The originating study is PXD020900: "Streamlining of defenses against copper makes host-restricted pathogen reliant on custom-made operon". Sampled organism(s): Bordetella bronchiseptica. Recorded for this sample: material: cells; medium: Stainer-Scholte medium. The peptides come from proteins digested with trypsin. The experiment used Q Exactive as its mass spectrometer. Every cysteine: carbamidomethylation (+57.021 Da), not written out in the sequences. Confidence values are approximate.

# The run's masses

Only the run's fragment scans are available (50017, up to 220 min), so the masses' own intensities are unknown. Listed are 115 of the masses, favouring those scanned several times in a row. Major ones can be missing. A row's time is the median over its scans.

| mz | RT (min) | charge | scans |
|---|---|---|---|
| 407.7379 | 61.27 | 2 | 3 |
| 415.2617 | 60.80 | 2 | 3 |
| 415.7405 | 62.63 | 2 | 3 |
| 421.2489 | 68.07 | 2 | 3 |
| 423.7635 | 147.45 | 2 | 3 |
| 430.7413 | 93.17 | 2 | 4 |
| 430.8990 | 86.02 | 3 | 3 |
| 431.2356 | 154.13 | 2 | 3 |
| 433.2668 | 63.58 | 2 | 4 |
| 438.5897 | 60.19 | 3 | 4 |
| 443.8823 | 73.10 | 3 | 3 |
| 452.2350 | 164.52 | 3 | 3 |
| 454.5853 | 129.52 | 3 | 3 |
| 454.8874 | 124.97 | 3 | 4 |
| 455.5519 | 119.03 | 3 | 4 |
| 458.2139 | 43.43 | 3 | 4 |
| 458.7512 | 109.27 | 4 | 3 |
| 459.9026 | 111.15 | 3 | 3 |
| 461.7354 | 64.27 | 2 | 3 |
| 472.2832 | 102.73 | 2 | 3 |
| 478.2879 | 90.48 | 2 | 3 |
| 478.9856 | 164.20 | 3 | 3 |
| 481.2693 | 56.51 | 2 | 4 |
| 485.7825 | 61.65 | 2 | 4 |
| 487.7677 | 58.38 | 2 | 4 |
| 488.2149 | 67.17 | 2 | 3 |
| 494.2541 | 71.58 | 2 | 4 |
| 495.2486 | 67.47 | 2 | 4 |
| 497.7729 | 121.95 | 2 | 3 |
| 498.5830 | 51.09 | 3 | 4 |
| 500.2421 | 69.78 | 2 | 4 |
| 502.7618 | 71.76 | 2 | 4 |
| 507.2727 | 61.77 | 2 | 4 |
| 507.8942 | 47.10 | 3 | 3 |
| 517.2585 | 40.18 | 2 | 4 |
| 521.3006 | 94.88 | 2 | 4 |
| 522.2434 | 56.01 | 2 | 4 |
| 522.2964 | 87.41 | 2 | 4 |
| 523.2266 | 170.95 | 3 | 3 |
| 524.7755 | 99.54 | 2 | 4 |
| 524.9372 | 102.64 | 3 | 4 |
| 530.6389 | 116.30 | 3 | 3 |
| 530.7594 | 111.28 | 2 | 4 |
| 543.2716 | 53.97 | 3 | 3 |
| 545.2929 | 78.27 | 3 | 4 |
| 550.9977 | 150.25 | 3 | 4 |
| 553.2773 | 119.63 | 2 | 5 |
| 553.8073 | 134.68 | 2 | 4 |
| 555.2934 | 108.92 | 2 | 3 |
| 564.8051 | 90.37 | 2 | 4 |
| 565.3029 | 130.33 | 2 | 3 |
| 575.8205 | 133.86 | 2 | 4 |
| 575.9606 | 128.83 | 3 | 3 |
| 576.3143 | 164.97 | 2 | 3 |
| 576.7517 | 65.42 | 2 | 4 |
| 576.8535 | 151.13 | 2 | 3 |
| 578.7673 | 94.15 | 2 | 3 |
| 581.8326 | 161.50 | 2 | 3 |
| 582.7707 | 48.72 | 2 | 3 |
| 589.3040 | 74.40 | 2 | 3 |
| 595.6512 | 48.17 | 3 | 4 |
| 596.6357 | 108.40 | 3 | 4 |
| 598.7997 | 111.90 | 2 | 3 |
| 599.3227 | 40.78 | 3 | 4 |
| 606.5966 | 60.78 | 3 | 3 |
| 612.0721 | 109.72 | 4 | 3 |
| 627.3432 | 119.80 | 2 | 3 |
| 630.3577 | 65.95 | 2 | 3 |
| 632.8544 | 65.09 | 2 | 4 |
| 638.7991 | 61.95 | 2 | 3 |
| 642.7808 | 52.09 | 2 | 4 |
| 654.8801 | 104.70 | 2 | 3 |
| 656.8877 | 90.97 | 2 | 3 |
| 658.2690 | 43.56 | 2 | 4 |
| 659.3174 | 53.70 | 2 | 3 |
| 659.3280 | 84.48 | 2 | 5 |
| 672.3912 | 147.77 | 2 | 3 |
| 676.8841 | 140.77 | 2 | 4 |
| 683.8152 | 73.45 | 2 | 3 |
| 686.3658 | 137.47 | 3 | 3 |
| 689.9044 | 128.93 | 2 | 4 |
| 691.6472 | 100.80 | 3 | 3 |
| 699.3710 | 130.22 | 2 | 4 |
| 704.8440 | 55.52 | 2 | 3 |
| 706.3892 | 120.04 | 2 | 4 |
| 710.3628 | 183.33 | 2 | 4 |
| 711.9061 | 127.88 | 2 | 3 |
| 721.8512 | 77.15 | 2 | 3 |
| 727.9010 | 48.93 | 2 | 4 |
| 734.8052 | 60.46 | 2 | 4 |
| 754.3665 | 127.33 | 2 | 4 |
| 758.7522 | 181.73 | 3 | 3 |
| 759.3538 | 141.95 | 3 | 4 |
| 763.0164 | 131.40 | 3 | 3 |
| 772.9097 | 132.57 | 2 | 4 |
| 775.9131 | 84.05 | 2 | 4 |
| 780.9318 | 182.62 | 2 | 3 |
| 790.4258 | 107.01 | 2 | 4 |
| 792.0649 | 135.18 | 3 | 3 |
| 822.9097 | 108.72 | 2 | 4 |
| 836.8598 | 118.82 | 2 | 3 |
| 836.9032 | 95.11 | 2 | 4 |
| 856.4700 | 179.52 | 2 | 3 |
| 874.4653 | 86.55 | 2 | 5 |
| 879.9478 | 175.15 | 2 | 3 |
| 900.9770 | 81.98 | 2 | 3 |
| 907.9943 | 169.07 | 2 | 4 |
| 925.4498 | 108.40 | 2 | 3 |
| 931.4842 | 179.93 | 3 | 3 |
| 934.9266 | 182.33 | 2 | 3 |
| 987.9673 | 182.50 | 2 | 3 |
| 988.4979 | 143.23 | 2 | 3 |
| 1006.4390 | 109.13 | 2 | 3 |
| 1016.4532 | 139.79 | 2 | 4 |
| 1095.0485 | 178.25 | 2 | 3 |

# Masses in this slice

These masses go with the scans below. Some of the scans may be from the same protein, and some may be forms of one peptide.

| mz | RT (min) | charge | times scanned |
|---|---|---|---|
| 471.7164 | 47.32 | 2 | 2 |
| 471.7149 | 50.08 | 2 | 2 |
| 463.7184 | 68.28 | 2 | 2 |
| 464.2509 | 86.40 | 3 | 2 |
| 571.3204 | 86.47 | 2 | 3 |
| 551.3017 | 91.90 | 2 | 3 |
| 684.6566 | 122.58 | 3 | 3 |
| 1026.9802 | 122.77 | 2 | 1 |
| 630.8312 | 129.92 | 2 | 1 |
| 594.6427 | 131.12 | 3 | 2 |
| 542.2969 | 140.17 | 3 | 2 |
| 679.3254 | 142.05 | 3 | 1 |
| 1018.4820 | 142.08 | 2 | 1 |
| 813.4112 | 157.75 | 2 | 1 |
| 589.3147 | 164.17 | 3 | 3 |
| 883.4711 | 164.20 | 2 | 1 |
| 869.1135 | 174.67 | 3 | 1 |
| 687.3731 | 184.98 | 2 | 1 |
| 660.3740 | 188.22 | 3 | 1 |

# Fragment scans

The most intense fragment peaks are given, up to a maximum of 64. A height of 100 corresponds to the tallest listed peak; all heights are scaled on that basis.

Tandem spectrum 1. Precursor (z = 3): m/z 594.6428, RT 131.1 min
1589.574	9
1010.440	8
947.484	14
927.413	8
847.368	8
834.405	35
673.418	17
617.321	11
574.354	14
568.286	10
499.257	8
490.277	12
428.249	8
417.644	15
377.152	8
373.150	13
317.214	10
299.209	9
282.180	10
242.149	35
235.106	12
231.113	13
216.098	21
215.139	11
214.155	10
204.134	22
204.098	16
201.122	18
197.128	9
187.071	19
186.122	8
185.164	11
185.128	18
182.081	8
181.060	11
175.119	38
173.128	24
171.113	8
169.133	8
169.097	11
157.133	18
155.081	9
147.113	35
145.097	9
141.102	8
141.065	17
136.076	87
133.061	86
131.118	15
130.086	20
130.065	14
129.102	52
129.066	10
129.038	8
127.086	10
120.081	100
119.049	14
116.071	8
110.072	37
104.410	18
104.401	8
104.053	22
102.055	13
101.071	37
Putative peptide: RLNDSM[+15.9949]GGYVVSQLVK - 90%
Peak assignments:
- y1, 147.113
- y5, 574.354
- y6, 673.418
- b4, 499.257
- b8, 847.368
- b9, 1010.440
- y1-18, 129.102
- y1-17, 130.086
- b2-17(2+), 127.086
- b5-18, 568.286
- Q immonium, 101.071
- M immonium, 104.053
- Y immonium, 136.076

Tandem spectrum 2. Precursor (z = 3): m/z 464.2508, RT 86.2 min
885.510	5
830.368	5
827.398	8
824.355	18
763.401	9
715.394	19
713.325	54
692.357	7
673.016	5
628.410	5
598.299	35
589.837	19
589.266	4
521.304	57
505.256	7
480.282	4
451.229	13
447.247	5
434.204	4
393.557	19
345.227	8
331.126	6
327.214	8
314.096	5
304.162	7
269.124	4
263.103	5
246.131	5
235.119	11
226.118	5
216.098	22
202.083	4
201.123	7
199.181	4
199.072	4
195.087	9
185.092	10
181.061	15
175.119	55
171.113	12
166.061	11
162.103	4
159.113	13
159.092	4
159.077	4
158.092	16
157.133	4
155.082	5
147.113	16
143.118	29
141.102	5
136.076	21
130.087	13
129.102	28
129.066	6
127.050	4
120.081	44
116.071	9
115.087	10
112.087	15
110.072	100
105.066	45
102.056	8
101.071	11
Putative peptide: DPHGIRPLCIGR - 99%
Peak assignments:
- y1, 175.119
- y3, 345.227
- y4, 505.256
- y6, 715.394
- y9(2+), 521.304
- y10(2+), 589.837
- y10(3+), 393.557
- y1-17, 158.092
- y3-18, 327.214
- a2, 185.092
- H immonium, 110.072
- R-17 immonium, 112.087
Probable second peptide in the scan: SQDFFER [z=2] - b2 216.098, y2 304.162, b3 331.126, y3 451.229, y4 598.299, y5 713.325

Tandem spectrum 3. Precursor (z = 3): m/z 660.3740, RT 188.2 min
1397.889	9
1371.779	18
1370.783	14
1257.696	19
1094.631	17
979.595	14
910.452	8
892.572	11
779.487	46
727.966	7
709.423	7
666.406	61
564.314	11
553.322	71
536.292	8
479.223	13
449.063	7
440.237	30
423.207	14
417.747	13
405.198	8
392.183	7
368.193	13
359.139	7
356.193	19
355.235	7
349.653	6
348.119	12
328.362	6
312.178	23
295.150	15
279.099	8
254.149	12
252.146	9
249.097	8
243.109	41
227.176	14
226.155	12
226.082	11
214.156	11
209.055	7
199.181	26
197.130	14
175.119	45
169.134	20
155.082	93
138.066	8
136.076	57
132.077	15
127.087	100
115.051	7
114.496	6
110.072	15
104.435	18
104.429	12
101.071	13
Putative peptide: GPVNQLLYDSLLLLQHR - 99%
Peak assignments:
- y1, 175.119
- y2, 312.178
- y3, 440.237
- y4, 553.322
- y5, 666.406
- y6, 779.487
- y7, 892.572
- y8, 979.595
- y9, 1094.631
- y10, 1257.696
- y11, 1370.783
- b2, 155.082
- b3, 254.149
- b4, 368.193
- y2-17, 295.150
- y3-17, 423.207
- y4-17, 536.292
- b5-17, 479.223
- a2, 127.087
- a3, 226.155
- int PV-28, 169.134
- int PV, 197.130
- int LL-28, 199.181
- int LL, 227.176
- int NQ, 243.109
- int YD, 279.099
- int QLL, 355.235
- int NQL, 356.193
- int LYD, 392.183
- Q immonium, 101.071
- H immonium, 110.072
- Y immonium, 136.076
- y11 M+1, 1371.779

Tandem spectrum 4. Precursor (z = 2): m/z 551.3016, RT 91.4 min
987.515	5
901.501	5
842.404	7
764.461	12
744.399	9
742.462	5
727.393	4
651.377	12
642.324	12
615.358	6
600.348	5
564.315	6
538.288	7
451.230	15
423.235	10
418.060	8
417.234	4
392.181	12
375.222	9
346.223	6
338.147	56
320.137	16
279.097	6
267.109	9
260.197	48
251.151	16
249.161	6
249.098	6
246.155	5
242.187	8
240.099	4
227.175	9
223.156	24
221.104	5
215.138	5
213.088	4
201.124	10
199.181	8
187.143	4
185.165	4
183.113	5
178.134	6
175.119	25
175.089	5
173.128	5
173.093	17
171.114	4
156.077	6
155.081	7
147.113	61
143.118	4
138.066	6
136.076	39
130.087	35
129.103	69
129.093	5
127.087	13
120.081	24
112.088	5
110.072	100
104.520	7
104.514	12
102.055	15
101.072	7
Putative peptide: AEHILYDLK - 99%
Peak assignments:
- y1, 147.113
- y2, 260.197
- y3, 375.222
- y4, 538.288
- y5, 651.377
- y6, 764.461
- b3, 338.147
- b4, 451.230
- b5, 564.315
- b7, 842.404
- y1-18, 129.103
- y1-17, 130.087
- y2-18, 242.187
- b3-18, 320.137
- a2, 173.093
- a4, 423.235
- int IL-28, 199.181
- int HI-28, 223.156
- int IL, 227.175
- int EH-18, 249.098
- int HI, 251.151
- int EH, 267.109
- int YD, 279.097
- int LYD, 392.181
- E immonium, 102.055
- H immonium, 110.072
- Y immonium, 136.076

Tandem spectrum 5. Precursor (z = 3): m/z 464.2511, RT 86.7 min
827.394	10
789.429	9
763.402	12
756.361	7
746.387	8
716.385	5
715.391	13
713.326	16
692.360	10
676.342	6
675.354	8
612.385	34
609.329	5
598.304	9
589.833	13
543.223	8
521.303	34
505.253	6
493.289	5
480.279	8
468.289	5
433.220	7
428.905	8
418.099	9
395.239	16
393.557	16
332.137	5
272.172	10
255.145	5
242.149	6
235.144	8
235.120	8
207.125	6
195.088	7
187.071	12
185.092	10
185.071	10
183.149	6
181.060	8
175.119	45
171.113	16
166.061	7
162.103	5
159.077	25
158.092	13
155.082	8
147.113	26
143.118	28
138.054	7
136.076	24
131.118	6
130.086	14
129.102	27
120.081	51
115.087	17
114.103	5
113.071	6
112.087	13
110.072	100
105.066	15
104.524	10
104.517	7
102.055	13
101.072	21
Same precursor as scan 2. The peaks in common include that scan's y1, y4, y6, y9(2+), y10(2+) and y10(3+).
Putative peptide: DPHGIRPLCIGR - 90%
Peak assignments:
- y1, 175.119
- y4, 505.253
- y6, 715.391
- y9(2+), 521.303
- y10(2+), 589.833
- y10(3+), 393.557
- b6, 676.342
- y1-17, 158.092
- b3-18, 332.137
- a2, 185.092
- H immonium, 110.072
- R-17 immonium, 112.087

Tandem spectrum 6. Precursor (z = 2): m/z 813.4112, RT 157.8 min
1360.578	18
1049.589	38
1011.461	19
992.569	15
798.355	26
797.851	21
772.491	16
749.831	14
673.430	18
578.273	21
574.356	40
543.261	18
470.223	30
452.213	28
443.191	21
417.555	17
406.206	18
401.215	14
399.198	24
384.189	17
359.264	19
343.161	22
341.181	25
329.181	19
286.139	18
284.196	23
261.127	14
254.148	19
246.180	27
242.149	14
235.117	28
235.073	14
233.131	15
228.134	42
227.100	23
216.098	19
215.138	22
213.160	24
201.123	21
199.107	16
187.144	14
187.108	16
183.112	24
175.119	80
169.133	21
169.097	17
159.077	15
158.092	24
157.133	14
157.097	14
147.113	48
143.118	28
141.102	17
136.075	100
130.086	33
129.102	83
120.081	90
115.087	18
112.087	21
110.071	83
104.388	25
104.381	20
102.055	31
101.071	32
Relative to scan 1, this peptide measures about 156.10 Da lighter. The peaks in common include scan 1's y1, y5 and y6. Shifted by that mass: that scan's b4 to 343.161 (b3 here).
Putative peptide: LNDSM[+15.9949]GGYVVSQLVK - 99%
Peak assignments:
- y1, 147.113
- y2, 246.180
- y3, 359.264
- y5, 574.356
- y6, 673.430
- y7, 772.491
- y9, 992.569
- y10, 1049.589
- b2, 228.134
- b3, 343.161
- y1-18, 129.102
- y1-17, 130.086
- int SQL, 329.181
- Q immonium, 101.071
- Y immonium, 136.075

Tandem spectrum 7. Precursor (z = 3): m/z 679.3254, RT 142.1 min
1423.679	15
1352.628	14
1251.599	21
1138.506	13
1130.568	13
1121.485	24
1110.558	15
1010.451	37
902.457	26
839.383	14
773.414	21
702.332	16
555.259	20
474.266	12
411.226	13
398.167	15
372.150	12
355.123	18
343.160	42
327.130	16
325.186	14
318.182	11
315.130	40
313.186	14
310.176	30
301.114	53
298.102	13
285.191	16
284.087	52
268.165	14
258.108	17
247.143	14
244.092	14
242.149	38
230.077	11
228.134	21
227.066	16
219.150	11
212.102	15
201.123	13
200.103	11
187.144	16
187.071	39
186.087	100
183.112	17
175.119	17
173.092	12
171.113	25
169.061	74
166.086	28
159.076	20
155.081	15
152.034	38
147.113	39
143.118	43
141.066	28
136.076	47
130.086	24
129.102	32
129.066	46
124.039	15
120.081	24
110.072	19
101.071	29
Putative peptide: GQDAAGIATLQGNHFNMYK - 99%
Peak assignments:
- y1, 147.113
- y2, 310.176
- y4, 555.259
- y5, 702.332
- y6, 839.383
- y8, 1010.451
- y9, 1138.506
- y10, 1251.599
- y11, 1352.628
- y12, 1423.679
- b2, 186.087
- b3, 301.114
- b4, 372.150
- y1-18, 129.102
- y1-17, 130.086
- y9-17, 1121.485
- b2-17, 169.061
- b3-17, 284.087
- b4-17, 355.123
- int AG, 129.066
- int GI-28, 143.118
- int AT-18, 155.081
- int DA-28, 159.076
- int GI, 171.113
- int AT, 173.092
- int DA, 187.071
- int AAG, 200.103
- int LQ, 242.149
- int QD, 244.092
- int DAA, 258.108
- int AAGI, 313.186
- int QDA, 315.130
- Q immonium, 101.071
- H immonium, 110.072
- F immonium, 120.081
- Y immonium, 136.076

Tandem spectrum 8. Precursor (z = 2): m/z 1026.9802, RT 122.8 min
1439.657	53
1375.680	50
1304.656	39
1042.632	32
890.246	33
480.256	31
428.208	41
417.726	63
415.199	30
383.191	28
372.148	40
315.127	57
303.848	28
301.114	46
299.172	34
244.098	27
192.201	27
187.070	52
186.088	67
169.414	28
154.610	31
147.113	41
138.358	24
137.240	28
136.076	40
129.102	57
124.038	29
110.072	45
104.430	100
Putative peptide: GQDAAGIATLQGNHFNM[+15.9949]YK as its M+1 isotope - 65%
Peak assignments:
- y1, 147.113
- y12, 1439.657
- b2, 186.088
- b3, 301.114
- b4, 372.148
- y1-18, 129.102
- y12-64, 1375.680
- int LQG, 299.172
- int QDA, 315.127
- H immonium, 110.072
- Y immonium, 136.076

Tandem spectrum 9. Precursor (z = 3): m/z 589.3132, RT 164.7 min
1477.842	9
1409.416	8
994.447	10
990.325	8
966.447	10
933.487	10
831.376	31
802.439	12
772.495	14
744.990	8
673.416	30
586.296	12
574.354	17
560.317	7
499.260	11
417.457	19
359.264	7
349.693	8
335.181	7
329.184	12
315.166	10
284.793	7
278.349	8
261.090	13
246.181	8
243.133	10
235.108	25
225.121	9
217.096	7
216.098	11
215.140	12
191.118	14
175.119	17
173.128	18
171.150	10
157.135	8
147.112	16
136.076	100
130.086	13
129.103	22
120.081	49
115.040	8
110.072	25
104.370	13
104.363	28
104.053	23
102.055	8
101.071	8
Against scan 1, this peptide measures about 15.99 Da lighter. Recurring here: scan 1's b4, y1, y5 and y6. Shifted by that mass: that scan's b8 to 831.376, b9 to 994.447.
Putative peptide: RLNDSMGGYVVSQLVK - 99%
Peak assignments:
- y1, 147.112
- y2, 246.181
- y3, 359.264
- y5, 574.354
- y6, 673.416
- y7, 772.495
- b4, 499.260
- b5, 586.296
- b8, 831.376
- b9, 994.447
- y1-18, 129.103
- y1-17, 130.086
- a9, 966.447
- int VSQ, 315.166
- int SQL, 329.184
- Q immonium, 101.071
- M immonium, 104.053
- Y immonium, 136.076

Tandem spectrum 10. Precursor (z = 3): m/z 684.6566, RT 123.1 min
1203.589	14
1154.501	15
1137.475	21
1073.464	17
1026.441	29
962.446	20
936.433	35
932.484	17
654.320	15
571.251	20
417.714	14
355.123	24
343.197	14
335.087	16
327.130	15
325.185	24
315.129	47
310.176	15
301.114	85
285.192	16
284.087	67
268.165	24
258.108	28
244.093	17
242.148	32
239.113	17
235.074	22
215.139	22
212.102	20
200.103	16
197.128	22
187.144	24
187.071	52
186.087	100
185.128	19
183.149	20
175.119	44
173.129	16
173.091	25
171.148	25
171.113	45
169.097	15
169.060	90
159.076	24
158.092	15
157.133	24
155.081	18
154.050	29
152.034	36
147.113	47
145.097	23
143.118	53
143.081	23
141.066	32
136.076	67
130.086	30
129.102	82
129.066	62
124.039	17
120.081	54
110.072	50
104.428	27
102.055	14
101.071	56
Relative to scan 7, this peptide measures about 15.99 Da heavier. The peaks in common include scan 7's b2, b3, y1 and y2. Shifted by that mass: that scan's y4 to 571.251, y8 to 1026.441, y9 to 1154.501.
Putative peptide: GQDAAGIATLQGNHFNM[+15.9949]YK - 90%
Peak assignments:
- y1, 147.113
- y2, 310.176
- y4, 571.251
- y8, 1026.441
- y9, 1154.501
- b2, 186.087
- b3, 301.114
- y1-18, 129.102
- y1-17, 130.086
- y5-64, 654.320
- y8-64, 962.446
- y9-17, 1137.475
- y10-64, 1203.589
- b2-17, 169.060
- b3-17, 284.087
- b4-17, 355.123
- a2, 158.092
- int AAG, 200.103
- int AGI, 242.148
- int DAA, 258.108
- int QDA, 315.129
- int TLQ-18, 325.185
- int TLQ, 343.197
- Q immonium, 101.071
- H immonium, 110.072
- F immonium, 120.081
- Y immonium, 136.076

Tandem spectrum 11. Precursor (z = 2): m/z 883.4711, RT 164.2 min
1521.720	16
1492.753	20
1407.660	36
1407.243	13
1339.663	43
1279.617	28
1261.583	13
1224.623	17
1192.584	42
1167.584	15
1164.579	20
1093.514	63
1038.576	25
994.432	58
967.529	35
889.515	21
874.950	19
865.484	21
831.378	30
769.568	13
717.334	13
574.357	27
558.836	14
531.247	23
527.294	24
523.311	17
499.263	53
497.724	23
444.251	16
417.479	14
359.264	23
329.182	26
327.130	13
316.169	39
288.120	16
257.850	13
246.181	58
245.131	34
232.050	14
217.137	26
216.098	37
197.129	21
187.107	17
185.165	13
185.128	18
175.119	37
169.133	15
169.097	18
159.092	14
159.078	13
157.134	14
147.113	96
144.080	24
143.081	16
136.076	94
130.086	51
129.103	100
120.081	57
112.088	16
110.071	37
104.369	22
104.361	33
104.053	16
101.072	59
Same neutral mass as scan 9, at another charge and at about the same time. Shared peaks include scan 9's b4, b8, b9, y1, y2, y3 and y5.
Putative peptide: RLNDSMGGYVVSQLVK - 99%
Peak assignments:
- y1, 147.113
- y2, 246.181
- y3, 359.264
- y5, 574.357
- b4, 499.263
- b6, 717.334
- b8, 831.378
- b9, 994.432
- b9(2+), 497.724
- b10, 1093.514
- b11, 1192.584
- b12, 1279.617
- b13, 1407.660
- y1-18, 129.103
- y1-17, 130.086
- b12-18, 1261.583
- a11, 1164.579
- precursor-17(2+), 874.950
- int SQL, 329.182
- Q immonium, 101.072
- M immonium, 104.053
- R-17 immonium, 112.088
- Y immonium, 136.076

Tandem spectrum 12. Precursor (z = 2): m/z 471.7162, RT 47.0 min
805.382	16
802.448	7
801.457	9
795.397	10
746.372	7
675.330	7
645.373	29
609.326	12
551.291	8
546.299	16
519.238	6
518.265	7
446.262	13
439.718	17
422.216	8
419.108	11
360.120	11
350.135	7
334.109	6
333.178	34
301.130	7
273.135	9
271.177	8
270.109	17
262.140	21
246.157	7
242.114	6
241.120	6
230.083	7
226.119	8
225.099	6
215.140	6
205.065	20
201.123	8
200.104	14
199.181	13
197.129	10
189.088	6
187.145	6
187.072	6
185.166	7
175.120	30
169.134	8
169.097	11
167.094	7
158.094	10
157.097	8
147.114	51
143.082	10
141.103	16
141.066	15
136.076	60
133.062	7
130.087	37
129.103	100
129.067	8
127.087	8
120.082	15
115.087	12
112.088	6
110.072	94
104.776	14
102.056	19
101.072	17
Putative peptide: M[+15.9949]GEYLADK - 99%
Peak assignments:
- y1, 147.114
- y2, 262.140
- y3, 333.178
- y4, 446.262
- y5, 609.326
- y7, 795.397
- b2, 205.065
- b3, 334.109
- y1-18, 129.103
- y1-17, 130.087
- b2-64, 141.066
- b3-64, 270.109
- precursor-64(2+), 439.718
- int GEY, 350.135
- E immonium, 102.056
- Y immonium, 136.076

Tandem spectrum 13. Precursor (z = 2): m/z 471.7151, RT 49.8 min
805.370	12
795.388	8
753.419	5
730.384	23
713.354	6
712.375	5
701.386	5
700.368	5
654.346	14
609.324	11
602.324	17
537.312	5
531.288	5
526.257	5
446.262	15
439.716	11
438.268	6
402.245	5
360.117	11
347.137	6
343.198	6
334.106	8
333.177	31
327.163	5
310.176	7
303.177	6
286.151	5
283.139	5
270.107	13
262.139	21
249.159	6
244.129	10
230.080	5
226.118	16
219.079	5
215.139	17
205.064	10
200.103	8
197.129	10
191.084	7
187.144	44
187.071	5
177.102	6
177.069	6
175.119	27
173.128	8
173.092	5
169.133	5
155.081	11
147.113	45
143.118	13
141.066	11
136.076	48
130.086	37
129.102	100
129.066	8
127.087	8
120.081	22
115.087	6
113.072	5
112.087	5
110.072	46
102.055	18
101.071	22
Same precursor as scan 12, but 3 min later. Shared peaks include scan 12's b2, b3, y1, y2, y3, y4, y5 and y7.
Putative peptide: M[+15.9949]GEYLADK - 99%
Peak assignments:
- y1, 147.113
- y2, 262.139
- y3, 333.177
- y4, 446.262
- y5, 609.324
- y7, 795.388
- b2, 205.064
- b3, 334.106
- y1-18, 129.102
- y1-17, 130.086
- y2-18, 244.129
- b2-64, 141.066
- b3-64, 270.107
- a2, 177.069
- precursor-64(2+), 439.716
- E immonium, 102.055
- Y immonium, 136.076

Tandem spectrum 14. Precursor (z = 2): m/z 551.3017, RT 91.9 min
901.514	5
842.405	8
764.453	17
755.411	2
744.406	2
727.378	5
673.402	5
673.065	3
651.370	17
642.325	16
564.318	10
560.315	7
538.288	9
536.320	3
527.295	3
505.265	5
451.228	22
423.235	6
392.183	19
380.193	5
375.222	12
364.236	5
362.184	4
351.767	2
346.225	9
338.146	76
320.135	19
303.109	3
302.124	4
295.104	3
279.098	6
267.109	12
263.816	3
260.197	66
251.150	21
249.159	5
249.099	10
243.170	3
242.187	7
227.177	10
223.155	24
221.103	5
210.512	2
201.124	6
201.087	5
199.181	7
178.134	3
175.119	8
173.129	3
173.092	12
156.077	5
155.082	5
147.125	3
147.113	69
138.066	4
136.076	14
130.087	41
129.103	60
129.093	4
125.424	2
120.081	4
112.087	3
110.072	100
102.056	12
Same precursor as scan 4. Shared peaks include that scan's b5, b7, y1, y2, y3, y4, y5 and y6.
Putative peptide: AEHILYDLK - 99%
Peak assignments:
- y1, 147.113
- y2, 260.197
- y3, 375.222
- y4, 538.288
- y5, 651.370
- y6, 764.453
- y7, 901.514
- b2, 201.087
- b3, 338.146
- b4, 451.228
- b5, 564.318
- b6, 727.378
- b7, 842.405
- y1-18, 129.103
- y1-17, 130.087
- y2-18, 242.187
- y2-17, 243.170
- b3-18, 320.135
- a2, 173.092
- a4, 423.235
- a5, 536.320
- int IL-28, 199.181
- int HI-28, 223.155
- int IL, 227.177
- int EH-18, 249.099
- int HI, 251.150
- int EH, 267.109
- int YD, 279.098
- int EHI-18, 362.184
- int HIL, 364.236
- int EHI, 380.193
- int LYD, 392.183
- int ILYD, 505.265
- int HILY, 527.295
- E immonium, 102.056
- H immonium, 110.072
- Y immonium, 136.076

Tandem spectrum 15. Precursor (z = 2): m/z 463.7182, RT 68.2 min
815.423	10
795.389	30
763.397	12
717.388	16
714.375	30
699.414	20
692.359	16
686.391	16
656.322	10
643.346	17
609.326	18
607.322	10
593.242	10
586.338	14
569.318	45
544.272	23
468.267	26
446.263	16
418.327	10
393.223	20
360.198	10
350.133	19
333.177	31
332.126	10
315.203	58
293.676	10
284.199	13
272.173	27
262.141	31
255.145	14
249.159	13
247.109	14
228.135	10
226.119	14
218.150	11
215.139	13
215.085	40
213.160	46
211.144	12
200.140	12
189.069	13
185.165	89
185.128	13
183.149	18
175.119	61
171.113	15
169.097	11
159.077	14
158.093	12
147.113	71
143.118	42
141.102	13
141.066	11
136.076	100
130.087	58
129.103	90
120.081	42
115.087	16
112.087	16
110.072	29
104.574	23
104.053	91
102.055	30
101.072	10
Against scan 13, this peptide measures about 15.99 Da lighter. The peaks in common include that scan's y1, y2, y3, y4, y5 and y7. Shifted by that mass: scan 13's b2 to 189.069.
Putative peptide: MGEYLADK - 99%
Peak assignments:
- y1, 147.113
- y2, 262.141
- y3, 333.177
- y4, 446.263
- y5, 609.326
- y7, 795.389
- b2, 189.069
- y1-18, 129.103
- y1-17, 130.087
- int GEY-18, 332.126
- int GEY, 350.133
- E immonium, 102.055
- M immonium, 104.053
- Y immonium, 136.076

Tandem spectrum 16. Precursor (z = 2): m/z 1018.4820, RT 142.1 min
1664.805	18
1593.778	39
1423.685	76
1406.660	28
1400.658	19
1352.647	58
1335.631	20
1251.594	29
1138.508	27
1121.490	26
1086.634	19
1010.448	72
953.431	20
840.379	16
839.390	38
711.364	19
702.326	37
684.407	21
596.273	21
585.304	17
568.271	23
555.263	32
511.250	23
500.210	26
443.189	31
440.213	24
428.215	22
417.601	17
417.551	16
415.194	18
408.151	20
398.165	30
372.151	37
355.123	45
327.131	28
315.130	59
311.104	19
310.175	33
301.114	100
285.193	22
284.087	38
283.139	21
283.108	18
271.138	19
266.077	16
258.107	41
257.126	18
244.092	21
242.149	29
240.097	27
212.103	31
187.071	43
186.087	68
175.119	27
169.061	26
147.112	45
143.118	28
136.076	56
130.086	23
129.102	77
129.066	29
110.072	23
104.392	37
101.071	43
Same neutral mass as scan 7, at another charge and at about the same time. The peaks in common include scan 7's y4, y5, y6, y8, y9, y10, y11 and y12.
Putative peptide: GQDAAGIATLQGNHFNMYK - 99%
Peak assignments:
- y1, 147.112
- y2, 310.175
- y4, 555.263
- y5, 702.326
- y6, 839.390
- y7, 953.431
- y8, 1010.448
- y9, 1138.508
- y10, 1251.594
- y11, 1352.647
- y12, 1423.685
- y14, 1593.778
- y15, 1664.805
- b2, 186.087
- b3, 301.114
- b4, 372.151
- b5, 443.189
- b6, 500.210
- y1-18, 129.102
- y1-17, 130.086
- y9-17, 1121.490
- y12-17, 1406.660
- b2-17, 169.061
- b3-17, 284.087
- b4-17, 355.123
- b7-17, 596.273
- a5, 415.194
- int AG, 129.066
- int DA, 187.071
- int LQ, 242.149
- int QD, 244.092
- int DAA, 258.107
- int QDA, 315.130
- Q immonium, 101.071
- H immonium, 110.072
- Y immonium, 136.076

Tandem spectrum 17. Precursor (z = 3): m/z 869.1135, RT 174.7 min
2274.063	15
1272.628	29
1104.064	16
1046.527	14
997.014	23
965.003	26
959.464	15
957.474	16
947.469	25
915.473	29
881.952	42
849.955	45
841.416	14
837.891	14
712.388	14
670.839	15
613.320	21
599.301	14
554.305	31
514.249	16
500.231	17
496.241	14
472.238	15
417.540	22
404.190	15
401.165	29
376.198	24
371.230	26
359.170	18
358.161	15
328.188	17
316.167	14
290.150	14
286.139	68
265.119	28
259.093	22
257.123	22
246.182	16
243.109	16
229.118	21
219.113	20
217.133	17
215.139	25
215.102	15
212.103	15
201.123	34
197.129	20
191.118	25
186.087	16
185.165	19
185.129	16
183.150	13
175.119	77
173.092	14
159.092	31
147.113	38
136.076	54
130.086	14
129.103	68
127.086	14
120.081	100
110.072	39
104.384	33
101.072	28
Putative peptide: LGDIDVVMPIPDSSRPAAM[+15.9949]QLAHR - 90%
Peak assignments:
- y1, 175.119
- y12(2+), 670.839
- y16(2+), 881.952
- y17(2+), 947.469
- y18(2+), 997.014
- y19(2+), 1046.527
- y20(2+), 1104.064
- b3, 286.139
- b5, 514.249
- b6, 613.320
- b7, 712.388
- y16-64(2+), 849.955
- y17-64(2+), 915.473
- y18-64(2+), 965.003
- b5-18, 496.241
- int IDV, 328.188
- int GDID, 401.165
- Q immonium, 101.072
- H immonium, 110.072

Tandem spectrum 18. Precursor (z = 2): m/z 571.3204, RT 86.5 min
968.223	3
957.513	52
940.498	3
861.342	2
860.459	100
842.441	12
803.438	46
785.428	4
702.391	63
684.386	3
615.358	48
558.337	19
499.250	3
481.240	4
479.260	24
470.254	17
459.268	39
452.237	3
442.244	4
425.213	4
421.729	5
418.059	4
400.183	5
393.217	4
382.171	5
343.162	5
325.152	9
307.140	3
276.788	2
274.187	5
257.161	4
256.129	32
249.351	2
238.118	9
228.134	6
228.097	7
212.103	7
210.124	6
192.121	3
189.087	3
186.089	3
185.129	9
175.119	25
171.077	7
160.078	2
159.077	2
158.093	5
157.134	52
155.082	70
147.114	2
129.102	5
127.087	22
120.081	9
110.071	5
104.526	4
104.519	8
Putative peptide: ALPGTSGVGQVR - 99%
Peak assignments:
- y1, 175.119
- y2, 274.187
- y4, 459.268
- y5, 558.337
- y6, 615.358
- y7, 702.391
- y8, 803.438
- y9, 860.459
- y10, 957.513
- y10(2+), 479.260
- b2, 185.129
- y1-17, 158.093
- y2-17, 257.161
- y4-17, 442.244
- y7-18, 684.386
- y8-18, 785.428
- y8-18(2+), 393.217
- y9-18, 842.441
- y9-18(2+), 421.729
- y10-18(2+), 470.254
- a2, 157.134
- int PG-28, 127.087
- int PG, 155.082
- int GT, 159.077
- int TS-18, 171.077
- int GQ, 186.089
- int TS, 189.087
- int QV, 228.134
- int PGT-18, 238.118
- int PGT, 256.129
- int PGTS, 343.162
- int PGTSG, 400.183
- int PGTSGV, 499.250

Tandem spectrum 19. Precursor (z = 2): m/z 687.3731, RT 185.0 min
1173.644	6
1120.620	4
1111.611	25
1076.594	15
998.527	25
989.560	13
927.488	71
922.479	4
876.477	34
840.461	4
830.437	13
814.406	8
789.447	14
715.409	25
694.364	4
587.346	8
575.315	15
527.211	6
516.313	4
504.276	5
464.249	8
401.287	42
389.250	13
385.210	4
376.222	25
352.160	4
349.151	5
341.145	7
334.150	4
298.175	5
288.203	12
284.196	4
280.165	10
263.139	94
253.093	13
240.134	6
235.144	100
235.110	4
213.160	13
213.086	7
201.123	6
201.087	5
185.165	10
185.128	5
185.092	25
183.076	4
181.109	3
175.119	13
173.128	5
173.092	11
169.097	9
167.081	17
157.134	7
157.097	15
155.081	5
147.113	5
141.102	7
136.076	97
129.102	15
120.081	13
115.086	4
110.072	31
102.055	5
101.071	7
Putative peptide: YVLAPDQADLRL - 99%
Peak assignments:
- y2, 288.203
- y3, 401.287
- y4, 516.313
- y5, 587.346
- y6, 715.409
- y7, 830.437
- y8, 927.488
- y8(2+), 464.249
- y9, 998.527
- y10, 1111.611
- b2, 263.139
- b3, 376.222
- a2, 235.144
- int AP-28, 141.102
- int LA-28, 157.134
- int AP, 169.097
- int PD-28, 185.092
- int LA, 185.128
- int VL-28, 185.165
- int PD, 213.086
- int VL, 213.160
- int VLA, 284.196
- int PDQ, 341.145
- int PDQAD, 527.211
- Q immonium, 101.071
- Y immonium, 136.076

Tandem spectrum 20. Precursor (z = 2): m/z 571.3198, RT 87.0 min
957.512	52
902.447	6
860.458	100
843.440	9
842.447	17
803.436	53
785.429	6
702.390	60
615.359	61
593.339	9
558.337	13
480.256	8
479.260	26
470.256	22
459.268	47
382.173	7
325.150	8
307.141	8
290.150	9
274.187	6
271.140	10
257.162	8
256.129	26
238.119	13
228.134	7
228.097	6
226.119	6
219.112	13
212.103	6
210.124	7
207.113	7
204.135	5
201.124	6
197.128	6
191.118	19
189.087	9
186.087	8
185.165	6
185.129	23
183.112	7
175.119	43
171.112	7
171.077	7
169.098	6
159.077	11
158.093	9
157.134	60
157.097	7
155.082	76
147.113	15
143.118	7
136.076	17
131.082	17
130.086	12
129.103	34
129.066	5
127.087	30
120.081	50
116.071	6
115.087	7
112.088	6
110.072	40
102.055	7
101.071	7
The same precursor as scan 18. Recurring here: scan 18's y4, y5, y6, y7, y8, y9, y10 and y10(2+).
Putative peptide: ALPGTSGVGQVR - 99%
Peak assignments:
- y1, 175.119
- y2, 274.187
- y4, 459.268
- y5, 558.337
- y6, 615.359
- y7, 702.390
- y8, 803.436
- y9, 860.458
- y10, 957.512
- y10(2+), 479.260
- b2, 185.129
- y1-17, 158.093
- y2-17, 257.162
- y8-18, 785.429
- y9-18, 842.447
- y9-17, 843.440
- y10-18(2+), 470.256
- a2, 157.134
- int PG-28, 127.087
- int GV-28, 129.103
- int GT-28, 131.082
- int PG, 155.082
- int GV, 157.097
- int GT, 159.077
- int TS-18, 171.077
- int GQ, 186.087
- int TS, 189.087
- int QV, 228.134
- int PGT-18, 238.119
- int PGT, 256.129
- Q immonium, 101.071
- R-17 immonium, 112.088

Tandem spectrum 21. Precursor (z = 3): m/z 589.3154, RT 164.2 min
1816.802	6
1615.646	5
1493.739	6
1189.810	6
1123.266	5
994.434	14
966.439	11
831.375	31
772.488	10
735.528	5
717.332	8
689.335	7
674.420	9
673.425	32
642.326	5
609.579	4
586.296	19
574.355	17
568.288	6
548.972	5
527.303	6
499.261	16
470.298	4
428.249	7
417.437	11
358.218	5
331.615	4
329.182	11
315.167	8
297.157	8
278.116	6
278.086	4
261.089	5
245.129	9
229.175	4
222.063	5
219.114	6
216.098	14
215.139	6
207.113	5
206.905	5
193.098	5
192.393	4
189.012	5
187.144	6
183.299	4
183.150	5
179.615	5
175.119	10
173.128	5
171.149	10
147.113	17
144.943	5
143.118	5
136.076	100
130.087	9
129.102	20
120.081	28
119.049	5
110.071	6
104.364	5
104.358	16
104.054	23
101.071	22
The same neutral mass as scan 11, at another charge and at about the same time. Shared peaks include scan 11's b4, b6, b8, b9, y1 and y5.
Putative peptide: RLNDSMGGYVVSQLVK - 99%
Peak assignments:
- y1, 147.113
- y5, 574.355
- y6, 673.425
- y7, 772.488
- b4, 499.261
- b5, 586.296
- b6, 717.332
- b8, 831.375
- b9, 994.434
- y1-18, 129.102
- y1-17, 130.087
- y4-17, 470.298
- b5-18, 568.288
- a6, 689.335
- a9, 966.439
- int SQ, 216.098
- int VSQ-18, 297.157
- int VSQ, 315.167
- int SQL, 329.182
- int VSQL, 428.249
- Q immonium, 101.071
- M immonium, 104.054
- Y immonium, 136.076

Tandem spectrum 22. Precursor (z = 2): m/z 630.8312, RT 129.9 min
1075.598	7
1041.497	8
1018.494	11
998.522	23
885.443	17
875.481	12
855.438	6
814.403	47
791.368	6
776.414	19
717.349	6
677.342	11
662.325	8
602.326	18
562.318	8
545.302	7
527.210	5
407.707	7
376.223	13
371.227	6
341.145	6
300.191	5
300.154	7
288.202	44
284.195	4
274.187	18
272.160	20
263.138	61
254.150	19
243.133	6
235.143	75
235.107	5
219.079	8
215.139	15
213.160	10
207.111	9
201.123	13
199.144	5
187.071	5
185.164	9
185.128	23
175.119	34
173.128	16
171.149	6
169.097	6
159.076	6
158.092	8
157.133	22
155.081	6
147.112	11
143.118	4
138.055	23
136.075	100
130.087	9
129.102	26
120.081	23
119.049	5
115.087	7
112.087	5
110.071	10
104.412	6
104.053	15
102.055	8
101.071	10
Compared with scan 19, this peptide measures about 113.08 Da lighter. The peaks in common include scan 19's b2 and b3. Shifted by that mass: scan 19's y2 to 175.119 (y1 here), y3 to 288.202 (y2 here), y6 to 602.326 (y5 here), y7 to 717.349 (y6 here), y8 to 814.403 (y7 here).
Putative peptide: YVLAPDQADLR - 99%
Peak assignments:
- y1, 175.119
- y2, 288.202
- y5, 602.326
- y6, 717.349
- y7, 814.403
- y7(2+), 407.707
- y8, 885.443
- y9, 998.522
- b2, 263.138
- b3, 376.223
- y1-17, 158.092
- a2, 235.143
- int AD-28, 159.076
- int AP, 169.097
- int VL-28, 185.164
- int AD, 187.071
- int VL, 213.160
- int VLA, 284.195
- int ADL, 300.154
- int PDQ, 341.145
- int PDQAD, 527.210
- Q immonium, 101.071
- R-17 immonium, 112.087
- Y immonium, 136.075
Probable second peptide in the scan: IASLVVDSSQIK [z=2] - y1 147.112, b2 185.128, b3 272.160, y5 562.318, y6 677.342, y7 776.414, y8 875.481, y10 1075.598

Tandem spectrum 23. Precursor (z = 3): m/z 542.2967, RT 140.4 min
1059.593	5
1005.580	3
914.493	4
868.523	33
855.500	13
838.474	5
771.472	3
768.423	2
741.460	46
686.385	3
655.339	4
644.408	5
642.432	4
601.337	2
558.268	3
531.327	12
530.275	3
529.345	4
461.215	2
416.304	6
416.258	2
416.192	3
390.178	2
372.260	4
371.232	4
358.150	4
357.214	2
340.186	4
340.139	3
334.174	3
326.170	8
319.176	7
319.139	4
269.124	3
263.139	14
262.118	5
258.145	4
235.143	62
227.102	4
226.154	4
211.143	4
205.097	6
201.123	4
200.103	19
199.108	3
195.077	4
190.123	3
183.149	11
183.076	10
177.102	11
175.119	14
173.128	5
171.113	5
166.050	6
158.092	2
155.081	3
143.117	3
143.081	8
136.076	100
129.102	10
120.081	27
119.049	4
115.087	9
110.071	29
Putative peptide: AQSIGYHPEIILAGR - 99%
Peak assignments:
- y1, 175.119
- y4, 416.258
- y5, 529.345
- y6, 642.432
- y7, 771.472
- y8, 868.523
- y9, 1005.580
- b2, 200.103
- y1-17, 158.092
- y14-18(2+), 768.423
- b2-17, 183.076
- b3-18, 269.124
- int SIG, 258.145
- int IGY, 334.174
- int PEI, 340.186
- int GYH, 358.150
- H immonium, 110.071
- Y immonium, 136.076
Probable second peptide in the scan: LKDPSNIVATPIDIAENPKK [z=4] - b3 357.214, y3 372.260, b6 655.339, y6 686.385, y8 914.493

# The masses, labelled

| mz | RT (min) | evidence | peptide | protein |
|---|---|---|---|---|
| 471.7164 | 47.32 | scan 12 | M[+15.9949]GEYLADK | purF |
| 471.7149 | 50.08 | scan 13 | M[+15.9949]GEYLADK | purF |
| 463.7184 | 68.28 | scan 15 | MGEYLADK | purF |
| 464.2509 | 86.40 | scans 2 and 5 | DPHGIRPLCIGR | purF |
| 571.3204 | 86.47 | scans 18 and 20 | ALPGTSGVGQVR | purF |
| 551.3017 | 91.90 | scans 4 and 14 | AEHILYDLK | wbpO |
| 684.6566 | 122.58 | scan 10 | GQDAAGIATLQGNHFNM[+15.9949]YK | purF |
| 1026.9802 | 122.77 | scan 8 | GQDAAGIATLQGNHFNM[+15.9949]YK as its M+1 isotope (uncertain) | purF, if the peptide is right |
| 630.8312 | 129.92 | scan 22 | YVLAPDQADLR | wbpO |
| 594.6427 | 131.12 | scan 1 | RLNDSM[+15.9949]GGYVVSQLVK | wbpO |
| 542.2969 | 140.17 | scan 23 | AQSIGYHPEIILAGR | wbpO |
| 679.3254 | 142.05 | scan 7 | GQDAAGIATLQGNHFNMYK | purF |
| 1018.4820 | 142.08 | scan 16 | GQDAAGIATLQGNHFNMYK | purF |
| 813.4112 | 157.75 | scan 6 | LNDSM[+15.9949]GGYVVSQLVK | wbpO |
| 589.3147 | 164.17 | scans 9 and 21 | RLNDSMGGYVVSQLVK | wbpO |
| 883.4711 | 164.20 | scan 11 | RLNDSMGGYVVSQLVK | wbpO |
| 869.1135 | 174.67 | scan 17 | LGDIDVVMPIPDSSRPAAM[+15.9949]QLAHR | purF |
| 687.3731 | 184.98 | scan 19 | YVLAPDQADLRL | wbpO |
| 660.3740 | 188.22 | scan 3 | GPVNQLLYDSLLLLQHR | purF |

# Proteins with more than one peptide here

- Scans 1, 4, 6, 9, 11, 14, 19, 21, 22 and 23: 6 peptides of Polysaccharide biosynthesis protein (wbpO, A0A0H3LRF9). These scans cover residues 305-335 and 437-457 of its 457 residues.
- Scans 2, 3, 5, 7, 10, 12, 13, 15, 16, 17, 18 and 20: 6 peptides of Amidophosphoribosyltransferase (purF, A0ABR4RI67). These scans cover residues 11-46, 62-73, 185-196, 279-286 and 293-316 of its 506 residues. Scan 8 may belong here too.